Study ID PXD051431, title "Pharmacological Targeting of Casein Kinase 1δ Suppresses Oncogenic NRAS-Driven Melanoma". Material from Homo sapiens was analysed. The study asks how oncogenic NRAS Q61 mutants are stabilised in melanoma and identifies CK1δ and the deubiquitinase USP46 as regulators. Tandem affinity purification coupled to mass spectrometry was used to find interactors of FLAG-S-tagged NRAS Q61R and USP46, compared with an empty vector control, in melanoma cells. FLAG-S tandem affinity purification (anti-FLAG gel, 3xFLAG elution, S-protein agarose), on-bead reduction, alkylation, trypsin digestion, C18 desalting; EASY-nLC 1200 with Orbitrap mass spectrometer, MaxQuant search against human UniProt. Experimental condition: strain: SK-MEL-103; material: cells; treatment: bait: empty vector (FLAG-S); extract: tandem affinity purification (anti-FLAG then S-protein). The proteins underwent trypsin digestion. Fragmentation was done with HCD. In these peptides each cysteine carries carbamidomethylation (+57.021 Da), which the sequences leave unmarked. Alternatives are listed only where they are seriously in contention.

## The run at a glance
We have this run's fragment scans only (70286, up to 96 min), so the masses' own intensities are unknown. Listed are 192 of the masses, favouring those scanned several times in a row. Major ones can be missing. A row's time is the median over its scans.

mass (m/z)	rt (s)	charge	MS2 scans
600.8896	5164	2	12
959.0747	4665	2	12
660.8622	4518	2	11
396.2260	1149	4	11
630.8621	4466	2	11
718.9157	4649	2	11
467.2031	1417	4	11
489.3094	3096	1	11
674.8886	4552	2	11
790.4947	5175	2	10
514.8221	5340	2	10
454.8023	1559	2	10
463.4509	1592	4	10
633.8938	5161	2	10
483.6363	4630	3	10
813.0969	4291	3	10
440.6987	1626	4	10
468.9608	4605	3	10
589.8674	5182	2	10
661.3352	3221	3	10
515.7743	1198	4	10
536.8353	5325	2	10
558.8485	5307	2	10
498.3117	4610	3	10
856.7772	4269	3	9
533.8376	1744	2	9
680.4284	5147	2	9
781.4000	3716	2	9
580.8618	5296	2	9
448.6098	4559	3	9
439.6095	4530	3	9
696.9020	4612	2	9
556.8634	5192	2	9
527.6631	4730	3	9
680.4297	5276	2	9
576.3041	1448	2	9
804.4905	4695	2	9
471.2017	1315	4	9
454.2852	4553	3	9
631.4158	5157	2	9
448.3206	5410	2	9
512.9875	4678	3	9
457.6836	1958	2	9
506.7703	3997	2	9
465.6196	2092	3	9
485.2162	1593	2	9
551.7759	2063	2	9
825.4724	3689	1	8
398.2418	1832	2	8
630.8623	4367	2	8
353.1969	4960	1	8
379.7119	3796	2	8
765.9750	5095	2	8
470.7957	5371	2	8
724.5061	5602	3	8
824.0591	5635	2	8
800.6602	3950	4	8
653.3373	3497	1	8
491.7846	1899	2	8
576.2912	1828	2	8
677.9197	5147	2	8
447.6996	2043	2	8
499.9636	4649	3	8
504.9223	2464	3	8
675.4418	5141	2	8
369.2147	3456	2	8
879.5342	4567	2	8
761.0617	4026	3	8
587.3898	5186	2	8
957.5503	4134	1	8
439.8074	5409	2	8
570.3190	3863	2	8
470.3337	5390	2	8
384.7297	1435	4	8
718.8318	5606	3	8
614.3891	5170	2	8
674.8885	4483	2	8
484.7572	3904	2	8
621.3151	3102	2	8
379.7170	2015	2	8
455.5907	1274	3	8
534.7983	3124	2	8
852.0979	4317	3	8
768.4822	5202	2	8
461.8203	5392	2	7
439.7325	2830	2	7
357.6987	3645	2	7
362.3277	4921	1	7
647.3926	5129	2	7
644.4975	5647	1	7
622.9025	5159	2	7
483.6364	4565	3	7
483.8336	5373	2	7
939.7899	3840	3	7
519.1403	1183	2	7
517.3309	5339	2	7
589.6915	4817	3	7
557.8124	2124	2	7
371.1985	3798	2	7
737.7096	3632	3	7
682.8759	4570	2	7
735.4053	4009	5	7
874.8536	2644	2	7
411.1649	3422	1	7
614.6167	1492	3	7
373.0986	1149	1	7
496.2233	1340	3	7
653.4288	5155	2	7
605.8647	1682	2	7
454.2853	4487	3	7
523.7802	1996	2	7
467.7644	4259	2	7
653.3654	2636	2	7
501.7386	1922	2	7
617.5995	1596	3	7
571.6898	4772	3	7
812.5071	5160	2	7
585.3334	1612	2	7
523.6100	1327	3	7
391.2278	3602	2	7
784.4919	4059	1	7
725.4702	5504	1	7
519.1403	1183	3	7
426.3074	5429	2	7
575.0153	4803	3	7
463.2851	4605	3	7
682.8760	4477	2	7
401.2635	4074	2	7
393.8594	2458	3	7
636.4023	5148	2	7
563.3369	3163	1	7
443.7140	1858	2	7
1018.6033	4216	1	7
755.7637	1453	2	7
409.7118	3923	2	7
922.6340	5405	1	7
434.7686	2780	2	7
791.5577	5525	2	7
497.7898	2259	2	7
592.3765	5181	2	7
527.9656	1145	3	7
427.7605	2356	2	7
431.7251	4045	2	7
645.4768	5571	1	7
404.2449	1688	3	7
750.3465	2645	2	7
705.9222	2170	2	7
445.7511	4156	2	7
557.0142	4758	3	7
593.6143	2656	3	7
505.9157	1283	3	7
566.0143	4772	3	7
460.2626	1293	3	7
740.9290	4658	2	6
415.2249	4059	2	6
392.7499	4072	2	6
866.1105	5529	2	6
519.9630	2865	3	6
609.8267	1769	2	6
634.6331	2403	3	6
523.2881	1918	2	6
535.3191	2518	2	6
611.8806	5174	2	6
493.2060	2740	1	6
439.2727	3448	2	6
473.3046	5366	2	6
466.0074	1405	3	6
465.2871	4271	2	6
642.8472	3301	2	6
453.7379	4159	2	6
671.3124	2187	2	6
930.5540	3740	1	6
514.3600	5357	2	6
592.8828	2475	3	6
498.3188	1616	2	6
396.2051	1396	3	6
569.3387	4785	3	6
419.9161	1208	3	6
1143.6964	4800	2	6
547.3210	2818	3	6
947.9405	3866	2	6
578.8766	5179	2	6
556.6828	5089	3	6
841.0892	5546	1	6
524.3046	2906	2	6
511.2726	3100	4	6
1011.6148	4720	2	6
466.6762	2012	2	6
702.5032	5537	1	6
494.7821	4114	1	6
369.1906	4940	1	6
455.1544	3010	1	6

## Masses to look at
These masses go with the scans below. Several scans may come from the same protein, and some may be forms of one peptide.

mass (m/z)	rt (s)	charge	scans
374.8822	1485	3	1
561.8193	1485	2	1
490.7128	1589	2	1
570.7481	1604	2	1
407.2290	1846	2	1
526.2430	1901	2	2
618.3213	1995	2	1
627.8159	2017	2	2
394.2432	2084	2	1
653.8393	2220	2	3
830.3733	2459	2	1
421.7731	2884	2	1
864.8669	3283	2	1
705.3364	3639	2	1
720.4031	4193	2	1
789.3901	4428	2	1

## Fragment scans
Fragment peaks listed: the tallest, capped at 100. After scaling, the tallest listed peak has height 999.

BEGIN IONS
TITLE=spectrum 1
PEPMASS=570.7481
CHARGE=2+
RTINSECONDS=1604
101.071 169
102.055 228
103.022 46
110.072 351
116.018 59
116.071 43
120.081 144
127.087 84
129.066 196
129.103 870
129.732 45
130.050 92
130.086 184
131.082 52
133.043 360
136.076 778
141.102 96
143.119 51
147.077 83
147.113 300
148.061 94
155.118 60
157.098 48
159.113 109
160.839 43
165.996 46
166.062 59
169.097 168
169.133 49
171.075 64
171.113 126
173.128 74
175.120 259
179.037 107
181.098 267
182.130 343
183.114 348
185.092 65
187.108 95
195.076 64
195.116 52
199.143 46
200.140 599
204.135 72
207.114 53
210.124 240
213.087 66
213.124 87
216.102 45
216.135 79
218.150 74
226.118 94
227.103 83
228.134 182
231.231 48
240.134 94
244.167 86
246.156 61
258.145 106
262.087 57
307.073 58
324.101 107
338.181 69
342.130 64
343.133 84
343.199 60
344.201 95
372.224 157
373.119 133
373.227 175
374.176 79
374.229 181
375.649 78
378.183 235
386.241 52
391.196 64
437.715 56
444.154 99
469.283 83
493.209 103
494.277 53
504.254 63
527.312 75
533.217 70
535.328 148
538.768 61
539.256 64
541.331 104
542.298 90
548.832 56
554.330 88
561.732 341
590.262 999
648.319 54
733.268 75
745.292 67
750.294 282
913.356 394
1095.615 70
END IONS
Matches:
#1 QVYCPDCAK	near certain
Labelled peaks: 590.262 = y5 | 129.103 = y1-H2O | 136.076 = immonium Y | 200.140 = a2 | 913.356 = y7 | 133.043 = immonium C(cam) | 147.113 = y1 | 750.294 = y6 | 210.124 = b2-H2O | 378.183 = y3 | 130.086 = y1-NH3 | 228.134 = b2 | 101.071 = a1 | 373.119 = int CPD | 493.209 = y4 | 444.154 = int PDCA | 374.176 = b3-NH3 | 375.649 = y6++ | 733.268 = y6-NH3 | 218.150 = y2 | 533.217 = b4-H2O | 745.292 = b6-H2O | 391.196 = b3

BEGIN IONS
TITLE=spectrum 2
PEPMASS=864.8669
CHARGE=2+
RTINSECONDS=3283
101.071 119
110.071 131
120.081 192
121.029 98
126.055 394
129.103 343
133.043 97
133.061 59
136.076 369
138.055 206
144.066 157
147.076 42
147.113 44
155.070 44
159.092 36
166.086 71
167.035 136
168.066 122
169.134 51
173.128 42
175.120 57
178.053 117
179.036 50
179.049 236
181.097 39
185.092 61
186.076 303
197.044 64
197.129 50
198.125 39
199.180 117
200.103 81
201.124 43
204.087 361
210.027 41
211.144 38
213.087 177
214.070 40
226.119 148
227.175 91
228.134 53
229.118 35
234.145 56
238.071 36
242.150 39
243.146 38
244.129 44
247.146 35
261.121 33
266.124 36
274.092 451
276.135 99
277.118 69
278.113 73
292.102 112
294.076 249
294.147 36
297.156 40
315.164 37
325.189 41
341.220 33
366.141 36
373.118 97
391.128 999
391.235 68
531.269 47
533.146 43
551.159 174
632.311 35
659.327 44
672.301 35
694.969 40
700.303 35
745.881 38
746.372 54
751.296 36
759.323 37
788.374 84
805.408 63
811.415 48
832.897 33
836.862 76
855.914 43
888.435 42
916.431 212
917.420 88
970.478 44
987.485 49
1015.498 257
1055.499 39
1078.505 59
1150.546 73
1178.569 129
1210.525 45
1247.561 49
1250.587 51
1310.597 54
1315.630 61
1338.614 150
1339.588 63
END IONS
Matches:
#1 FVFHQEQVYCPDC	near certain
Labelled peaks: 391.128 = y3 | 136.076 = immonium Y | 1015.498 = b8 | 294.076 = y2 | 179.049 = y1 | 916.431 = b7 | 120.081 = immonium F | 551.159 = y4 | 1338.614 = b10 | 110.071 = immonium H | 1178.569 = b9 | 101.071 = immonium Q | 373.118 = y3-H2O | 133.043 = immonium C(cam) | 788.374 = b6 | 1310.597 = a10 | 531.269 = b4 | 659.327 = b5 | 533.146 = y4-H2O | 888.435 = a7 | 247.146 = b2

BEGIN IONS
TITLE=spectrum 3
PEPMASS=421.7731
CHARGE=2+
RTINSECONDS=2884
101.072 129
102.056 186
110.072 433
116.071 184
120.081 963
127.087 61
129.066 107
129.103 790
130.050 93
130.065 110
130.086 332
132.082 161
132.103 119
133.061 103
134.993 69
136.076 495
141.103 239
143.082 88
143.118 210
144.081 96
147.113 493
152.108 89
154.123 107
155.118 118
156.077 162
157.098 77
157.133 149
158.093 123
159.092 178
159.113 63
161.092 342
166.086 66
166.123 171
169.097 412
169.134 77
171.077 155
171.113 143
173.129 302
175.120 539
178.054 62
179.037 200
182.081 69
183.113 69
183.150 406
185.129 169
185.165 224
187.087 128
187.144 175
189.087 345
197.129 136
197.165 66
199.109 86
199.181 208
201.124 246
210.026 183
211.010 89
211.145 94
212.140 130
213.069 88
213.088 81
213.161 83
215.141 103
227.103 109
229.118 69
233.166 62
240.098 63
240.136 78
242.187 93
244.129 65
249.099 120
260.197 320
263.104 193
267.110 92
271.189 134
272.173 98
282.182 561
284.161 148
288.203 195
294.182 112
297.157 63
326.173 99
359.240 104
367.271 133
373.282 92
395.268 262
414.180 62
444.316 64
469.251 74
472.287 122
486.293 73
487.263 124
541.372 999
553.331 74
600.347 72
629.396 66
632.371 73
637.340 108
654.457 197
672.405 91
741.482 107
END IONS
Matches:
#1 TSIPAILK	near certain
Labelled peaks: 541.372 = y5 | 129.103 = y1-H2O | 282.182 = int IPA | 147.113 = y1 | 189.087 = b2 | 161.092 = a2 | 130.086 = y1-NH3 | 260.197 = y2 | 395.268 = int IPAI | 654.457 = y6 | 171.077 = b2-H2O | 284.161 = b3-H2O | 271.189 = y5++ | 741.482 = y7 | 242.187 = y2-H2O | 373.282 = y3 | 444.316 = y4

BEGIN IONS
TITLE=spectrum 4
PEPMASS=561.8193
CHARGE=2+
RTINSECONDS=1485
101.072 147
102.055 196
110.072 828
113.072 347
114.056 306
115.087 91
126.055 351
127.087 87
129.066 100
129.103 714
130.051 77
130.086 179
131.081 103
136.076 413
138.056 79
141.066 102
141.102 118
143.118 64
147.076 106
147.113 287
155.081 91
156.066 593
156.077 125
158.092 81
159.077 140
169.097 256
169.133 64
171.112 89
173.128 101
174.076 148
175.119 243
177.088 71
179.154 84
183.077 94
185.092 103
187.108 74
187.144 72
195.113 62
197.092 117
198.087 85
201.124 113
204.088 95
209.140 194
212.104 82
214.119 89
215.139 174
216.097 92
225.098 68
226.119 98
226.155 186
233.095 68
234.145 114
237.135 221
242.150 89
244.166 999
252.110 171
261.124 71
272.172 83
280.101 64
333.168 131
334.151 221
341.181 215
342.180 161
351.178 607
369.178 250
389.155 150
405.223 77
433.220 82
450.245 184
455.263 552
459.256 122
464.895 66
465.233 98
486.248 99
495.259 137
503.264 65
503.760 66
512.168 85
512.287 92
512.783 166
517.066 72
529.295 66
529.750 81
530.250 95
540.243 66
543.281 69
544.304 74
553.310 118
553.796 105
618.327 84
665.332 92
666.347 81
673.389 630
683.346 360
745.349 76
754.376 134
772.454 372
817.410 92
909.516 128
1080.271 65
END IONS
Matches:
#1 VNHVTLSQPK	near certain
Labelled peaks: 244.166 = y2 | 110.072 = immonium H | 129.103 = y1-H2O | 673.389 = y6 | 351.178 = b3 | 455.263 = y8++ | 772.454 = y7 | 147.113 = y1 | 334.151 = b3-NH3 | 226.155 = y2-H2O | 450.245 = b4 | 130.086 = y1-NH3 | 101.072 = immonium Q | 333.168 = b3-H2O | 909.516 = y8 | 459.256 = y4 | 553.310 = p-NH3++ | 197.092 = b2-NH3 | 512.287 = y9++ | 214.119 = b2 | 433.220 = b4-NH3

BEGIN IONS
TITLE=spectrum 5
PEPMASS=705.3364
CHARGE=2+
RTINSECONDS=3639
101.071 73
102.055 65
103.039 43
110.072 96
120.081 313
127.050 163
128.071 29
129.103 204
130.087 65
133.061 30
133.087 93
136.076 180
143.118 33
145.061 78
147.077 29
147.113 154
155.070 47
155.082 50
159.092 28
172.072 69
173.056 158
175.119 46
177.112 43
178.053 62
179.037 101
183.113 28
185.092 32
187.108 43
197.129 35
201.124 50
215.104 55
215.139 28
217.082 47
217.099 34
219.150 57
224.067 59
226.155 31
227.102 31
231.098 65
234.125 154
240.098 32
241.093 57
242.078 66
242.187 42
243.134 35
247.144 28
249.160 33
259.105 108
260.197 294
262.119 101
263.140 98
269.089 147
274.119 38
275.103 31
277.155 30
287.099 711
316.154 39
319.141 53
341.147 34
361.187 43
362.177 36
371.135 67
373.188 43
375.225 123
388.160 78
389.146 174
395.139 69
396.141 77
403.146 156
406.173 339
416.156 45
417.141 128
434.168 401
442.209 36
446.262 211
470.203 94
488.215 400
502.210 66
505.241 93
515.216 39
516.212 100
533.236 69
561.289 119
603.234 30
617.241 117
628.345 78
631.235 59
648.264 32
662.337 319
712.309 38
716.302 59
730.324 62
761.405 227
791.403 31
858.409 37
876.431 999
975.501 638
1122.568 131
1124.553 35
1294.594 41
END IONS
Matches: no reliable match

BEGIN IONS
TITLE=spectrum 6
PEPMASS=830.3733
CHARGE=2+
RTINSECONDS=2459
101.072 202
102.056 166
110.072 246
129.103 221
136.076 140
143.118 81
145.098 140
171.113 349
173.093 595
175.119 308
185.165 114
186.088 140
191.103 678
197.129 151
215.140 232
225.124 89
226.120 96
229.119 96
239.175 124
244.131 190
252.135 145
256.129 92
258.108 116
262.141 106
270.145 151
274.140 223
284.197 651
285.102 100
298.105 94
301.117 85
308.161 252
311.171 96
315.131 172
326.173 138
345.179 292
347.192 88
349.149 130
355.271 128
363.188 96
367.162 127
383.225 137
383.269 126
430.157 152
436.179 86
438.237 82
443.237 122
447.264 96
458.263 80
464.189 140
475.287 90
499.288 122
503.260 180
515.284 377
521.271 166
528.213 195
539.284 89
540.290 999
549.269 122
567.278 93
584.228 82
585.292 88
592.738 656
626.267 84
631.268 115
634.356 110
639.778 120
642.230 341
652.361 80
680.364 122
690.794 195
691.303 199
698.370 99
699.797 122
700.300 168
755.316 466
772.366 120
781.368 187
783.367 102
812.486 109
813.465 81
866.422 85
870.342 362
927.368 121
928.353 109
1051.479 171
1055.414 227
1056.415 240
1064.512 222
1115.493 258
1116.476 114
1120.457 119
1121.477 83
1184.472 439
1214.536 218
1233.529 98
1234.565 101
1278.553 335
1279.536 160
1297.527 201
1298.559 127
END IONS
Matches:
#1 HM(ox)DGGQIDGQEITATA	near certain
Labelled peaks: 191.103 = y2 | 592.738 = b11++ | 173.093 = y2-H2O | 755.316 = b7 | 1184.472 = b11 | 870.342 = b8 | 642.230 = b6 | 345.179 = y4-H2O | 110.072 = immonium H | 1056.415 = b10 M+1 | 1055.414 = b10 | 274.140 = int TAT | 101.072 = immonium Q | 1297.527 = b12 | 690.794 = b13-H2O++ | 528.213 = b10++ | 244.131 = y3-H2O | 315.131 = int GQE | 700.300 = b13++ M+1 | 102.056 = immonium E | 1279.536 = b12-H2O | 430.157 = int DGQE | 464.189 = b9++ | 699.797 = b13++ | 927.368 = b9 | 262.141 = y3 | 285.102 = b2 | 363.188 = y4 | 256.129 = int TAT-H2O | 301.117 = int DGQ | 584.228 = b11-NH3++ | 458.263 = y5-H2O

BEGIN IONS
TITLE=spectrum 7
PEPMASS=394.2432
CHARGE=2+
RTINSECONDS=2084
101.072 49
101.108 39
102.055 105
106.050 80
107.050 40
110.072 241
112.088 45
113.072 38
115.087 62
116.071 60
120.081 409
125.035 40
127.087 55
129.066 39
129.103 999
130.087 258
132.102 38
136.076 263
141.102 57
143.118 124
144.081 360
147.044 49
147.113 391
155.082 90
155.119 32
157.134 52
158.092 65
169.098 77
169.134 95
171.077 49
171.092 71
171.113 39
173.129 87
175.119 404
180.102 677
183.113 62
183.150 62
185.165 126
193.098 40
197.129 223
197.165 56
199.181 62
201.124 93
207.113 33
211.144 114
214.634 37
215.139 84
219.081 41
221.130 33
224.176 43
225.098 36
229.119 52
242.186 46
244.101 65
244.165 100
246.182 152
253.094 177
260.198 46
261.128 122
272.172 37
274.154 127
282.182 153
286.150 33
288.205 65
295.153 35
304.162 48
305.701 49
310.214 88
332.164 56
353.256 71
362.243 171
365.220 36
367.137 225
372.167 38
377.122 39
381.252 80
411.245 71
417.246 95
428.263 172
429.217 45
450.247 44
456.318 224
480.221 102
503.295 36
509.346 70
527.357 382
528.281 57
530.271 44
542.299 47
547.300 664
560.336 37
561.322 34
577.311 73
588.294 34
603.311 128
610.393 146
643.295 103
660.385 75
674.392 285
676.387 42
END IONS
Matches:
#1 LM(ox)APLVK	near certain
Labelled peaks: 129.103 = y1-H2O | 147.113 = y1 | 527.357 = y5 | 674.392 = y6 | 130.087 = y1-NH3 | 456.318 = y4 | 197.129 = b2-CH4SO | 362.243 = p-CH4SO++ | 246.182 = y2 | 610.393 = y6-CH4SO | 261.128 = b2 | 332.164 = b3 | 542.299 = b5 | 429.217 = b4 | 101.108 = immonium K | 365.220 = b4-CH4SO

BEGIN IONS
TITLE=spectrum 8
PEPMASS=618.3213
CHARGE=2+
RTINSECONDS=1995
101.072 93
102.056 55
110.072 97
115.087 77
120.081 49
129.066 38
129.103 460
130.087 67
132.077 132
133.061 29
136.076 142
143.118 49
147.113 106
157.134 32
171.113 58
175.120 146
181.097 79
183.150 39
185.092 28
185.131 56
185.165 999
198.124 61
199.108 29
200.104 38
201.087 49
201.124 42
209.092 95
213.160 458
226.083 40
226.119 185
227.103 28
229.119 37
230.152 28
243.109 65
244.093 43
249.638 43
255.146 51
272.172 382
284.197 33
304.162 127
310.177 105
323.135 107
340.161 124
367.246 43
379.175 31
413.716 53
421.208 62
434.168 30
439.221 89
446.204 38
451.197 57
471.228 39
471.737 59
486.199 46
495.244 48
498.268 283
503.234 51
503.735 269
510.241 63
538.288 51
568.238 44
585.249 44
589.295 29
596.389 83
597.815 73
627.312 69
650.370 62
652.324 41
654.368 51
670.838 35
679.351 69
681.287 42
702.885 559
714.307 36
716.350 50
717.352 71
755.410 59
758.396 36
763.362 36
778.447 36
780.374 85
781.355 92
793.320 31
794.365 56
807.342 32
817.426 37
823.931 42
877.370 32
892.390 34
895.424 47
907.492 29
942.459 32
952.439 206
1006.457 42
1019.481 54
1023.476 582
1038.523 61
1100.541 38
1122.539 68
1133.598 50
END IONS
Matches:
#1 IVAGDQNVEYK	near certain
Labelled peaks: 185.165 = a2 | 1023.476 = y9 | 129.103 = y1-H2O | 213.160 = b2 | 952.439 = y8 | 136.076 = immonium Y | 147.113 = y1 | 310.177 = y2 | 101.072 = immonium Q | 439.221 = y3 | 1122.539 = y10 | 130.087 = y1-NH3 | 421.208 = y3-H2O | 102.056 = immonium E | 503.234 = y9-H2O++ | 538.288 = y4 | 895.424 = y7 | 244.093 = int AGD | 1006.457 = y9-NH3 | 652.324 = y5 | 763.362 = y6-NH3 | 284.197 = b3

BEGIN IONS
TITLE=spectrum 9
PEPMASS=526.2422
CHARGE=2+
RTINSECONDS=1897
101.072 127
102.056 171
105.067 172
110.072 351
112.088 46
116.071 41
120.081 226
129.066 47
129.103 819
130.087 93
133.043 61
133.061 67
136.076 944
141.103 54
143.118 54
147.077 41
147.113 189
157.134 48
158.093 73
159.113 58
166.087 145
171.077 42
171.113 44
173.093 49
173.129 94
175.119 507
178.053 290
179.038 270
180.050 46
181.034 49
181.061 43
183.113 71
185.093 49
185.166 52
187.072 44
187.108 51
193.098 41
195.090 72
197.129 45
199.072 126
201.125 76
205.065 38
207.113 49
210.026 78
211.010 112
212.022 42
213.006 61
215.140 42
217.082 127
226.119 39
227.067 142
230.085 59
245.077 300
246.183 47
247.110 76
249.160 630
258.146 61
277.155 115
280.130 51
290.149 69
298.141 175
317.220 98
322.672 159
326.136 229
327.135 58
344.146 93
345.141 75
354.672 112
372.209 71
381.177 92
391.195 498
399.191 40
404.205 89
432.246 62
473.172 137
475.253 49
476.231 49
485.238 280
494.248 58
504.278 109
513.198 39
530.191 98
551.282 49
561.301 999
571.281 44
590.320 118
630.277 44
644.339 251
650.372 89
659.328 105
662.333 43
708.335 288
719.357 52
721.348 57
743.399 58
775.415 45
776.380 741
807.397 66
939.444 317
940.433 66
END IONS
Matches:
#1 EDVM(ox)GITDR	near certain
Labelled peaks: 561.301 = y5 | 175.119 = y1 | 391.195 = y3 | 245.077 = b2 | 708.335 = y6 | 644.339 = y6-CH4SO | 326.136 = b3-H2O | 102.056 = a1 | 322.672 = y6-CH4SO++ | 227.067 = b2-H2O | 473.172 = b4-H2O | 217.082 = a2 | 354.672 = y6++ | 504.278 = y4 | 530.191 = b5-H2O | 344.146 = b3 | 404.205 = y7++ | 158.093 = y1-NH3 | 372.209 = y7-CH4SO++ | 290.149 = y2 | 112.088 = immonium R-NH3
Likely interfering peptide: IYGESADAVK, 2+, precursor 526.77. Ions: 147.113 = y1 | 246.183 = y2 | 277.155 = b2 | 317.220 = y3 | 432.246 = y4 | 590.320 = y6 | 719.357 = y7 | 776.380 = y8 | 939.444 = y9

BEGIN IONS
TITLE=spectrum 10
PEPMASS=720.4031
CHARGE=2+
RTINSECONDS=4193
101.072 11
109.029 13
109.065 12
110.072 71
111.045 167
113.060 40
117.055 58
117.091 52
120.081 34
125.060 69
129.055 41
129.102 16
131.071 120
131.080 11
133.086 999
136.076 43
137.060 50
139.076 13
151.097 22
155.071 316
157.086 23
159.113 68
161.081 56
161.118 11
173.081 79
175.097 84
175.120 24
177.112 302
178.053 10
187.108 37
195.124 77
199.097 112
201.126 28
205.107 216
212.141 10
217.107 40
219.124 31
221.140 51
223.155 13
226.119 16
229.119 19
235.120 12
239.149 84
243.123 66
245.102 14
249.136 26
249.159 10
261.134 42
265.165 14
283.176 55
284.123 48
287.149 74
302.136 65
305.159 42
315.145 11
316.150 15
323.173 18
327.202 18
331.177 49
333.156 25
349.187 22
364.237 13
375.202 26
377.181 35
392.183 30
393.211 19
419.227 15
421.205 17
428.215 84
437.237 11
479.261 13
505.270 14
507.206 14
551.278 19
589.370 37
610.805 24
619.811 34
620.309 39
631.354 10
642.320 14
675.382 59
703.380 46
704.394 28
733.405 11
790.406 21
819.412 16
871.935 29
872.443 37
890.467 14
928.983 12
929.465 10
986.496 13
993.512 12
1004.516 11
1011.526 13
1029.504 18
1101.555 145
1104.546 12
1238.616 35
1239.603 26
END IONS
Matches: none found

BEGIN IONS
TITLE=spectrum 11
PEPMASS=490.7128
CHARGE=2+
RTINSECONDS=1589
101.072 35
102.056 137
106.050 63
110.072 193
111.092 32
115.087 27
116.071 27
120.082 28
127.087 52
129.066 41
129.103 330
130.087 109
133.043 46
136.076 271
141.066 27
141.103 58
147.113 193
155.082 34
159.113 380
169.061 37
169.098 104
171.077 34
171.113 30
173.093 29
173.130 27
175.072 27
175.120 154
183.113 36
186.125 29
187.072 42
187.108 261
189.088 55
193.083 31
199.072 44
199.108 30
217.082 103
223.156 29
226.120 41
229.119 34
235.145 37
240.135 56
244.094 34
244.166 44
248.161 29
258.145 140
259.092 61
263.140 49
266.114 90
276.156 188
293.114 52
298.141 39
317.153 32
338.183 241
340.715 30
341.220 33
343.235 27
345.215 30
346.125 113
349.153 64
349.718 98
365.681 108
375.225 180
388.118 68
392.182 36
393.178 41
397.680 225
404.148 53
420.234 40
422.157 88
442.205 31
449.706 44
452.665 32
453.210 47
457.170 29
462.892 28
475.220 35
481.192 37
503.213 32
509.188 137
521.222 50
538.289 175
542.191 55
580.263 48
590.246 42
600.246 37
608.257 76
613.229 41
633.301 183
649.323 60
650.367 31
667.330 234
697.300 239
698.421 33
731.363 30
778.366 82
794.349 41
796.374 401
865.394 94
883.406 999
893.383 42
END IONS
Matches:
#1 EGPPM(ox)DYR	near certain
Labelled peaks: 136.076 = immonium Y | 338.183 = y2 | 697.300 = y5 | 397.680 = y6++ | 633.301 = y5-CH4SO | 175.120 = y1 | 102.056 = a1 | 365.681 = y6-CH4SO++ | 266.114 = b3-H2O | 349.153 = y5++ | 453.210 = y3 | 187.072 = b2 | 794.349 = y6 | 600.246 = y4 | 169.061 = b2-H2O | 317.153 = y5-CH4SO++

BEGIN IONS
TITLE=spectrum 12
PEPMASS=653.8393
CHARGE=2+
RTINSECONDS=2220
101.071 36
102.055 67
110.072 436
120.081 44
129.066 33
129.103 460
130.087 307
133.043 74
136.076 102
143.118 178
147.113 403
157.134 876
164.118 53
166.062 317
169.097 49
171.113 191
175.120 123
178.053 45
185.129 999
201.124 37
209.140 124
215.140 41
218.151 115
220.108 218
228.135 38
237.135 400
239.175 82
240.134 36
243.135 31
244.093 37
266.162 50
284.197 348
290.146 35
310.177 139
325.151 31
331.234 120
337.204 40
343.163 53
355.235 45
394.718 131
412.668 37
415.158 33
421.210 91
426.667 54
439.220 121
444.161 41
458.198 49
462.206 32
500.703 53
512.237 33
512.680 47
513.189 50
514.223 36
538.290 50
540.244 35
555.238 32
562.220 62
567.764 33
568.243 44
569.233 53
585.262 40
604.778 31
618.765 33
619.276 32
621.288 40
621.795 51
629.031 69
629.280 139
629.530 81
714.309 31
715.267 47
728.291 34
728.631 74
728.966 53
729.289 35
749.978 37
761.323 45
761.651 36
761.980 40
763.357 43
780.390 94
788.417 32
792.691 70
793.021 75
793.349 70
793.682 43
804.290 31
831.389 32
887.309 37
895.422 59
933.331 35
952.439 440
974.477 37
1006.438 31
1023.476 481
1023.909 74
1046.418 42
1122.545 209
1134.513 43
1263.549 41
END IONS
Against scan 8, the neutral mass is about 71.04 Da heavier. Recurring here: that scan's y1, y2, y3, y4, y7, y8, y9 and y10. Moved by the same mass: that scan's b2 to 284.197 (b3 here), b3 to 355.235 (b4 here).
Matches:
#1 AIVAGDQNVEYK	near certain
Labelled peaks: 185.129 = b2 | 157.134 = a2 | 1023.476 = y9 | 129.103 = y1-H2O | 952.439 = y8 | 147.113 = y1 | 284.197 = b3 | 130.087 = y1-NH3 | 1122.545 = y10 | 171.113 = int VA | 143.118 = int VA-CO | 310.177 = y2 | 439.220 = y3 | 136.076 = immonium Y | 780.390 = y6 | 421.210 = y3-H2O | 102.055 = immonium E | 895.422 = y7 | 343.163 = int NVE | 538.290 = y4 | 355.235 = b4 | 763.357 = y6-NH3 | 228.135 = int VAG | 244.093 = int DQ | 101.071 = immonium Q | 415.158 = int GDQN | 512.237 = y9++ | 129.066 = int AG | 325.151 = int NVE-H2O

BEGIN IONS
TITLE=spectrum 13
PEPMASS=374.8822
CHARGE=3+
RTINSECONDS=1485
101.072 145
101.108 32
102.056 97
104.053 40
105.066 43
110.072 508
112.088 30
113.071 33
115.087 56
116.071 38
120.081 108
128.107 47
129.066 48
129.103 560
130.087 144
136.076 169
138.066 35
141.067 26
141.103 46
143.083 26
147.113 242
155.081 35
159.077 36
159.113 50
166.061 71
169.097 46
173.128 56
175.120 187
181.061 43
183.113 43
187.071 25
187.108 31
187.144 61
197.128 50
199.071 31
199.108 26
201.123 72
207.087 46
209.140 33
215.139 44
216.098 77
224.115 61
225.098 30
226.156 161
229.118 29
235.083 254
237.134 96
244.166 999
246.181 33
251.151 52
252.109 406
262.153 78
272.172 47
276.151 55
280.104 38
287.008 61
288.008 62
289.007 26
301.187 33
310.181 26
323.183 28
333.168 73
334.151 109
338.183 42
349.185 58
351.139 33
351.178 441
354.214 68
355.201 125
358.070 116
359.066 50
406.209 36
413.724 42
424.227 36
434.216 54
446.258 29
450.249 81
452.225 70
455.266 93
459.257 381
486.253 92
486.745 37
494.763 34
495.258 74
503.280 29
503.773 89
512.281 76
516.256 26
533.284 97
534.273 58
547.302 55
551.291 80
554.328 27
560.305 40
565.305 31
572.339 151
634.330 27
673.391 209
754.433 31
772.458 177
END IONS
The same neutral mass as scan 4, at another charge and at about the same time. The peaks in common include that scan's b4, y1, y2, y4, y6, y7, y8++ and y9++.
Matches:
#1 VNHVTLSQPK	near certain
Labelled peaks: 244.166 = y2 | 129.103 = y1-H2O | 110.072 = immonium H | 351.178 = b3 | 252.109 = int NH | 459.257 = y4 | 147.113 = y1 | 673.391 = y6 | 772.458 = y7 | 226.156 = y2-H2O | 572.339 = y5 | 101.072 = immonium Q | 130.087 = y1-NH3 | 355.201 = y3-NH3 | 334.151 = b3-NH3 | 533.284 = b5-H2O | 237.134 = int HV | 455.266 = y8++ | 503.773 = y9-NH3++ | 450.249 = b4 | 551.291 = b5 | 216.098 = int SQ | 512.281 = y9++ | 333.168 = b3-H2O | 201.123 = int VT | 452.225 = int NHVT | 354.214 = y3-H2O | 224.115 = int NH-CO | 187.144 = int TL-CO | 534.273 = b5-NH3 | 173.128 = int VT-CO | 276.151 = b5++ | 197.128 = int TL-H2O | 215.139 = int TL | 183.113 = int VT-H2O | 338.183 = int HVT | 209.140 = int HV-CO | 101.108 = immonium K | 503.280 = y9-H2O++ | 446.258 = y8-H2O++ | 323.183 = a3 | 554.328 = y5-H2O

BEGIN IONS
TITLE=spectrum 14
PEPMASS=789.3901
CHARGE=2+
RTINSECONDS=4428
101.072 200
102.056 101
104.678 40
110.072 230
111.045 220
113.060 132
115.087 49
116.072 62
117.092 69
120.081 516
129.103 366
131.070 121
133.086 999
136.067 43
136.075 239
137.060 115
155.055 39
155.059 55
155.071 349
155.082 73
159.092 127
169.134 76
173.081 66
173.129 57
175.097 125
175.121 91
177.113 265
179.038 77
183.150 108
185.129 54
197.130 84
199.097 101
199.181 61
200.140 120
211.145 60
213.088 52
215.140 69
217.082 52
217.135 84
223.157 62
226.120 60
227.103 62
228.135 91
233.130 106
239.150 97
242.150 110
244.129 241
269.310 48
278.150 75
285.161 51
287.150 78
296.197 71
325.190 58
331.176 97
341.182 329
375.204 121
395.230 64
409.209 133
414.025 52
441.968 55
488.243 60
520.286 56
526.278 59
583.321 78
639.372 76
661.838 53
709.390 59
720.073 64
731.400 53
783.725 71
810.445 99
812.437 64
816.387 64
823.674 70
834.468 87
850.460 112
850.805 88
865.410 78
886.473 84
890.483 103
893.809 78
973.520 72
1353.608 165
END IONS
Matches: not identified

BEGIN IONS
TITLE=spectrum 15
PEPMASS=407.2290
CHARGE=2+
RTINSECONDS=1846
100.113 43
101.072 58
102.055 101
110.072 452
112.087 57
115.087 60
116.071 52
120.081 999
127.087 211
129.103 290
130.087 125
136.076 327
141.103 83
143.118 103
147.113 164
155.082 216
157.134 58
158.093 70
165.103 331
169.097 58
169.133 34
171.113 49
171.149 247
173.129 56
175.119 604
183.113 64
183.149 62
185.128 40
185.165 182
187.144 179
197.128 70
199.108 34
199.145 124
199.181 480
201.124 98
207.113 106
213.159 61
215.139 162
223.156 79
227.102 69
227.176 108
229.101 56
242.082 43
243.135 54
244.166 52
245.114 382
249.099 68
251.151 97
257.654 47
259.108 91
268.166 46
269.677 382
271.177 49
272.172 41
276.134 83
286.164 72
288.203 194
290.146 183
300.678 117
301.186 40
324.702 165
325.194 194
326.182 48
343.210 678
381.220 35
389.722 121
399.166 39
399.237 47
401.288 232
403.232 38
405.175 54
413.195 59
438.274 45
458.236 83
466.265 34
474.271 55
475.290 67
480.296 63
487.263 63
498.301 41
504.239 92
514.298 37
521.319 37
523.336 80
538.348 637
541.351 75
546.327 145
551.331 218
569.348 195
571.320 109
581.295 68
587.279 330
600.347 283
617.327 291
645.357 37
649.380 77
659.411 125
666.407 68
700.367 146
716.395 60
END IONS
Matches:
#1 LLEDPAR	likely
Labelled peaks: 343.210 = y3 | 175.119 = y1 | 199.181 = a2 | 587.279 = y5 | 700.367 = y6 | 227.176 = b2 | 102.055 = immonium E | 458.236 = y4 | 158.093 = y1-NH3 | 112.087 = immonium R-NH3 | 326.182 = y3-NH3

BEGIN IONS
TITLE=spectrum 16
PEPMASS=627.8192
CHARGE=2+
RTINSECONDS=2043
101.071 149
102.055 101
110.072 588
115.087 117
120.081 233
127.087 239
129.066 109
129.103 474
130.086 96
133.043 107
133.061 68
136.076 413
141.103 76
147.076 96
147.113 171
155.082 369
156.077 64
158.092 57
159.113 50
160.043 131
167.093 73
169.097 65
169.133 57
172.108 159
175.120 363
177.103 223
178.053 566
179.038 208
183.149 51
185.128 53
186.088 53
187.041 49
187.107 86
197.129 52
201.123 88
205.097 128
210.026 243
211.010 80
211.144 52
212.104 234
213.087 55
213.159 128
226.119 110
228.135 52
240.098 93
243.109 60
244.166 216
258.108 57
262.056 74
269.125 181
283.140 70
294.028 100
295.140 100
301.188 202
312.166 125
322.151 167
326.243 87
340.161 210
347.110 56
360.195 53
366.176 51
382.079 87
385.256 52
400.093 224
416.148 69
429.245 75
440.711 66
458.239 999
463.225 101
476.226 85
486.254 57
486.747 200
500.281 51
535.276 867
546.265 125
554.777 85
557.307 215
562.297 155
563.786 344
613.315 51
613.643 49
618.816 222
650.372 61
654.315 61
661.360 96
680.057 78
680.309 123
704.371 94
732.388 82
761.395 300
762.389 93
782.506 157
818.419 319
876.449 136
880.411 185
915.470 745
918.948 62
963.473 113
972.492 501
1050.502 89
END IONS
Matches:
#1 AGGPGPGGFGAQGPK	near certain
Labelled peaks: 458.239 = y10++ | 535.276 = y12++ | 915.470 = y10 | 972.492 = y11 | 129.103 = y1-H2O | 155.082 = int GP | 563.786 = y13++ | 818.419 = y9 | 761.395 = y8 | 127.087 = int GP-CO | 212.104 = int GGP | 120.081 = immonium F | 177.103 = int GF-CO | 618.816 = p-H2O++ | 244.166 = y2 | 557.307 = y6 | 340.161 = b5 | 301.188 = y3 | 486.747 = y11++ | 269.125 = int GGPG | 147.113 = y1 | 322.151 = b5-H2O | 101.071 = a2 | 205.097 = int GF | 312.166 = a5 | 680.309 = b9-H2O | 129.066 = b2 | 130.086 = y1-NH3 | 704.371 = y7 | 476.226 = b7-H2O | 429.245 = y4 | 283.140 = b4 | 158.092 = a3 | 186.088 = b3 | 500.281 = y5 | 366.176 = int PGPGG

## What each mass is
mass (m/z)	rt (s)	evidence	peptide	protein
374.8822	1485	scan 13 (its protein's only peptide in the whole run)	VNHVTLSQPK	B2M (rests on one peptide)
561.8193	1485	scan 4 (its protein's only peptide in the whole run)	VNHVTLSQPK	B2M (rests on one peptide)
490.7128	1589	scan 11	EGPPM(ox)DYR	RBM6
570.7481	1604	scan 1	QVYCPDCAK	FHL1 (or a close relative)
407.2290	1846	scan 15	LLEDPAR (uncertain)	-
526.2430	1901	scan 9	EDVM(ox)GITDR	TRIM4
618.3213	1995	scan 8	IVAGDQNVEYK	FHL1 (or a close relative)
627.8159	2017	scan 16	AGGPGPGGFGAQGPK	HSPA1A
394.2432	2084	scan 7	LM(ox)APLVK	CHERP
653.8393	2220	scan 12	AIVAGDQNVEYK	FHL1 (or a close relative)
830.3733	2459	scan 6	HM(ox)DGGQIDGQEITATA	RNPS1
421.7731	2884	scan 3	TSIPAILK	PRPF19
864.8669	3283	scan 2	FVFHQEQVYCPDC	FHL1 (or a close relative)
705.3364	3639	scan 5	unlabelled	-
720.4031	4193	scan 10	unlabelled	-
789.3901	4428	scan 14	unlabelled	-

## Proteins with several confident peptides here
- Scans 1, 2, 8 and 12: 4 peptides of Isoform 1 of Four and a half LIM domains protein 1 (FHL1, Q13642-1). These scans cover residues 107-118 and 264-278 of its 280 residues. Each could also come from a close relative.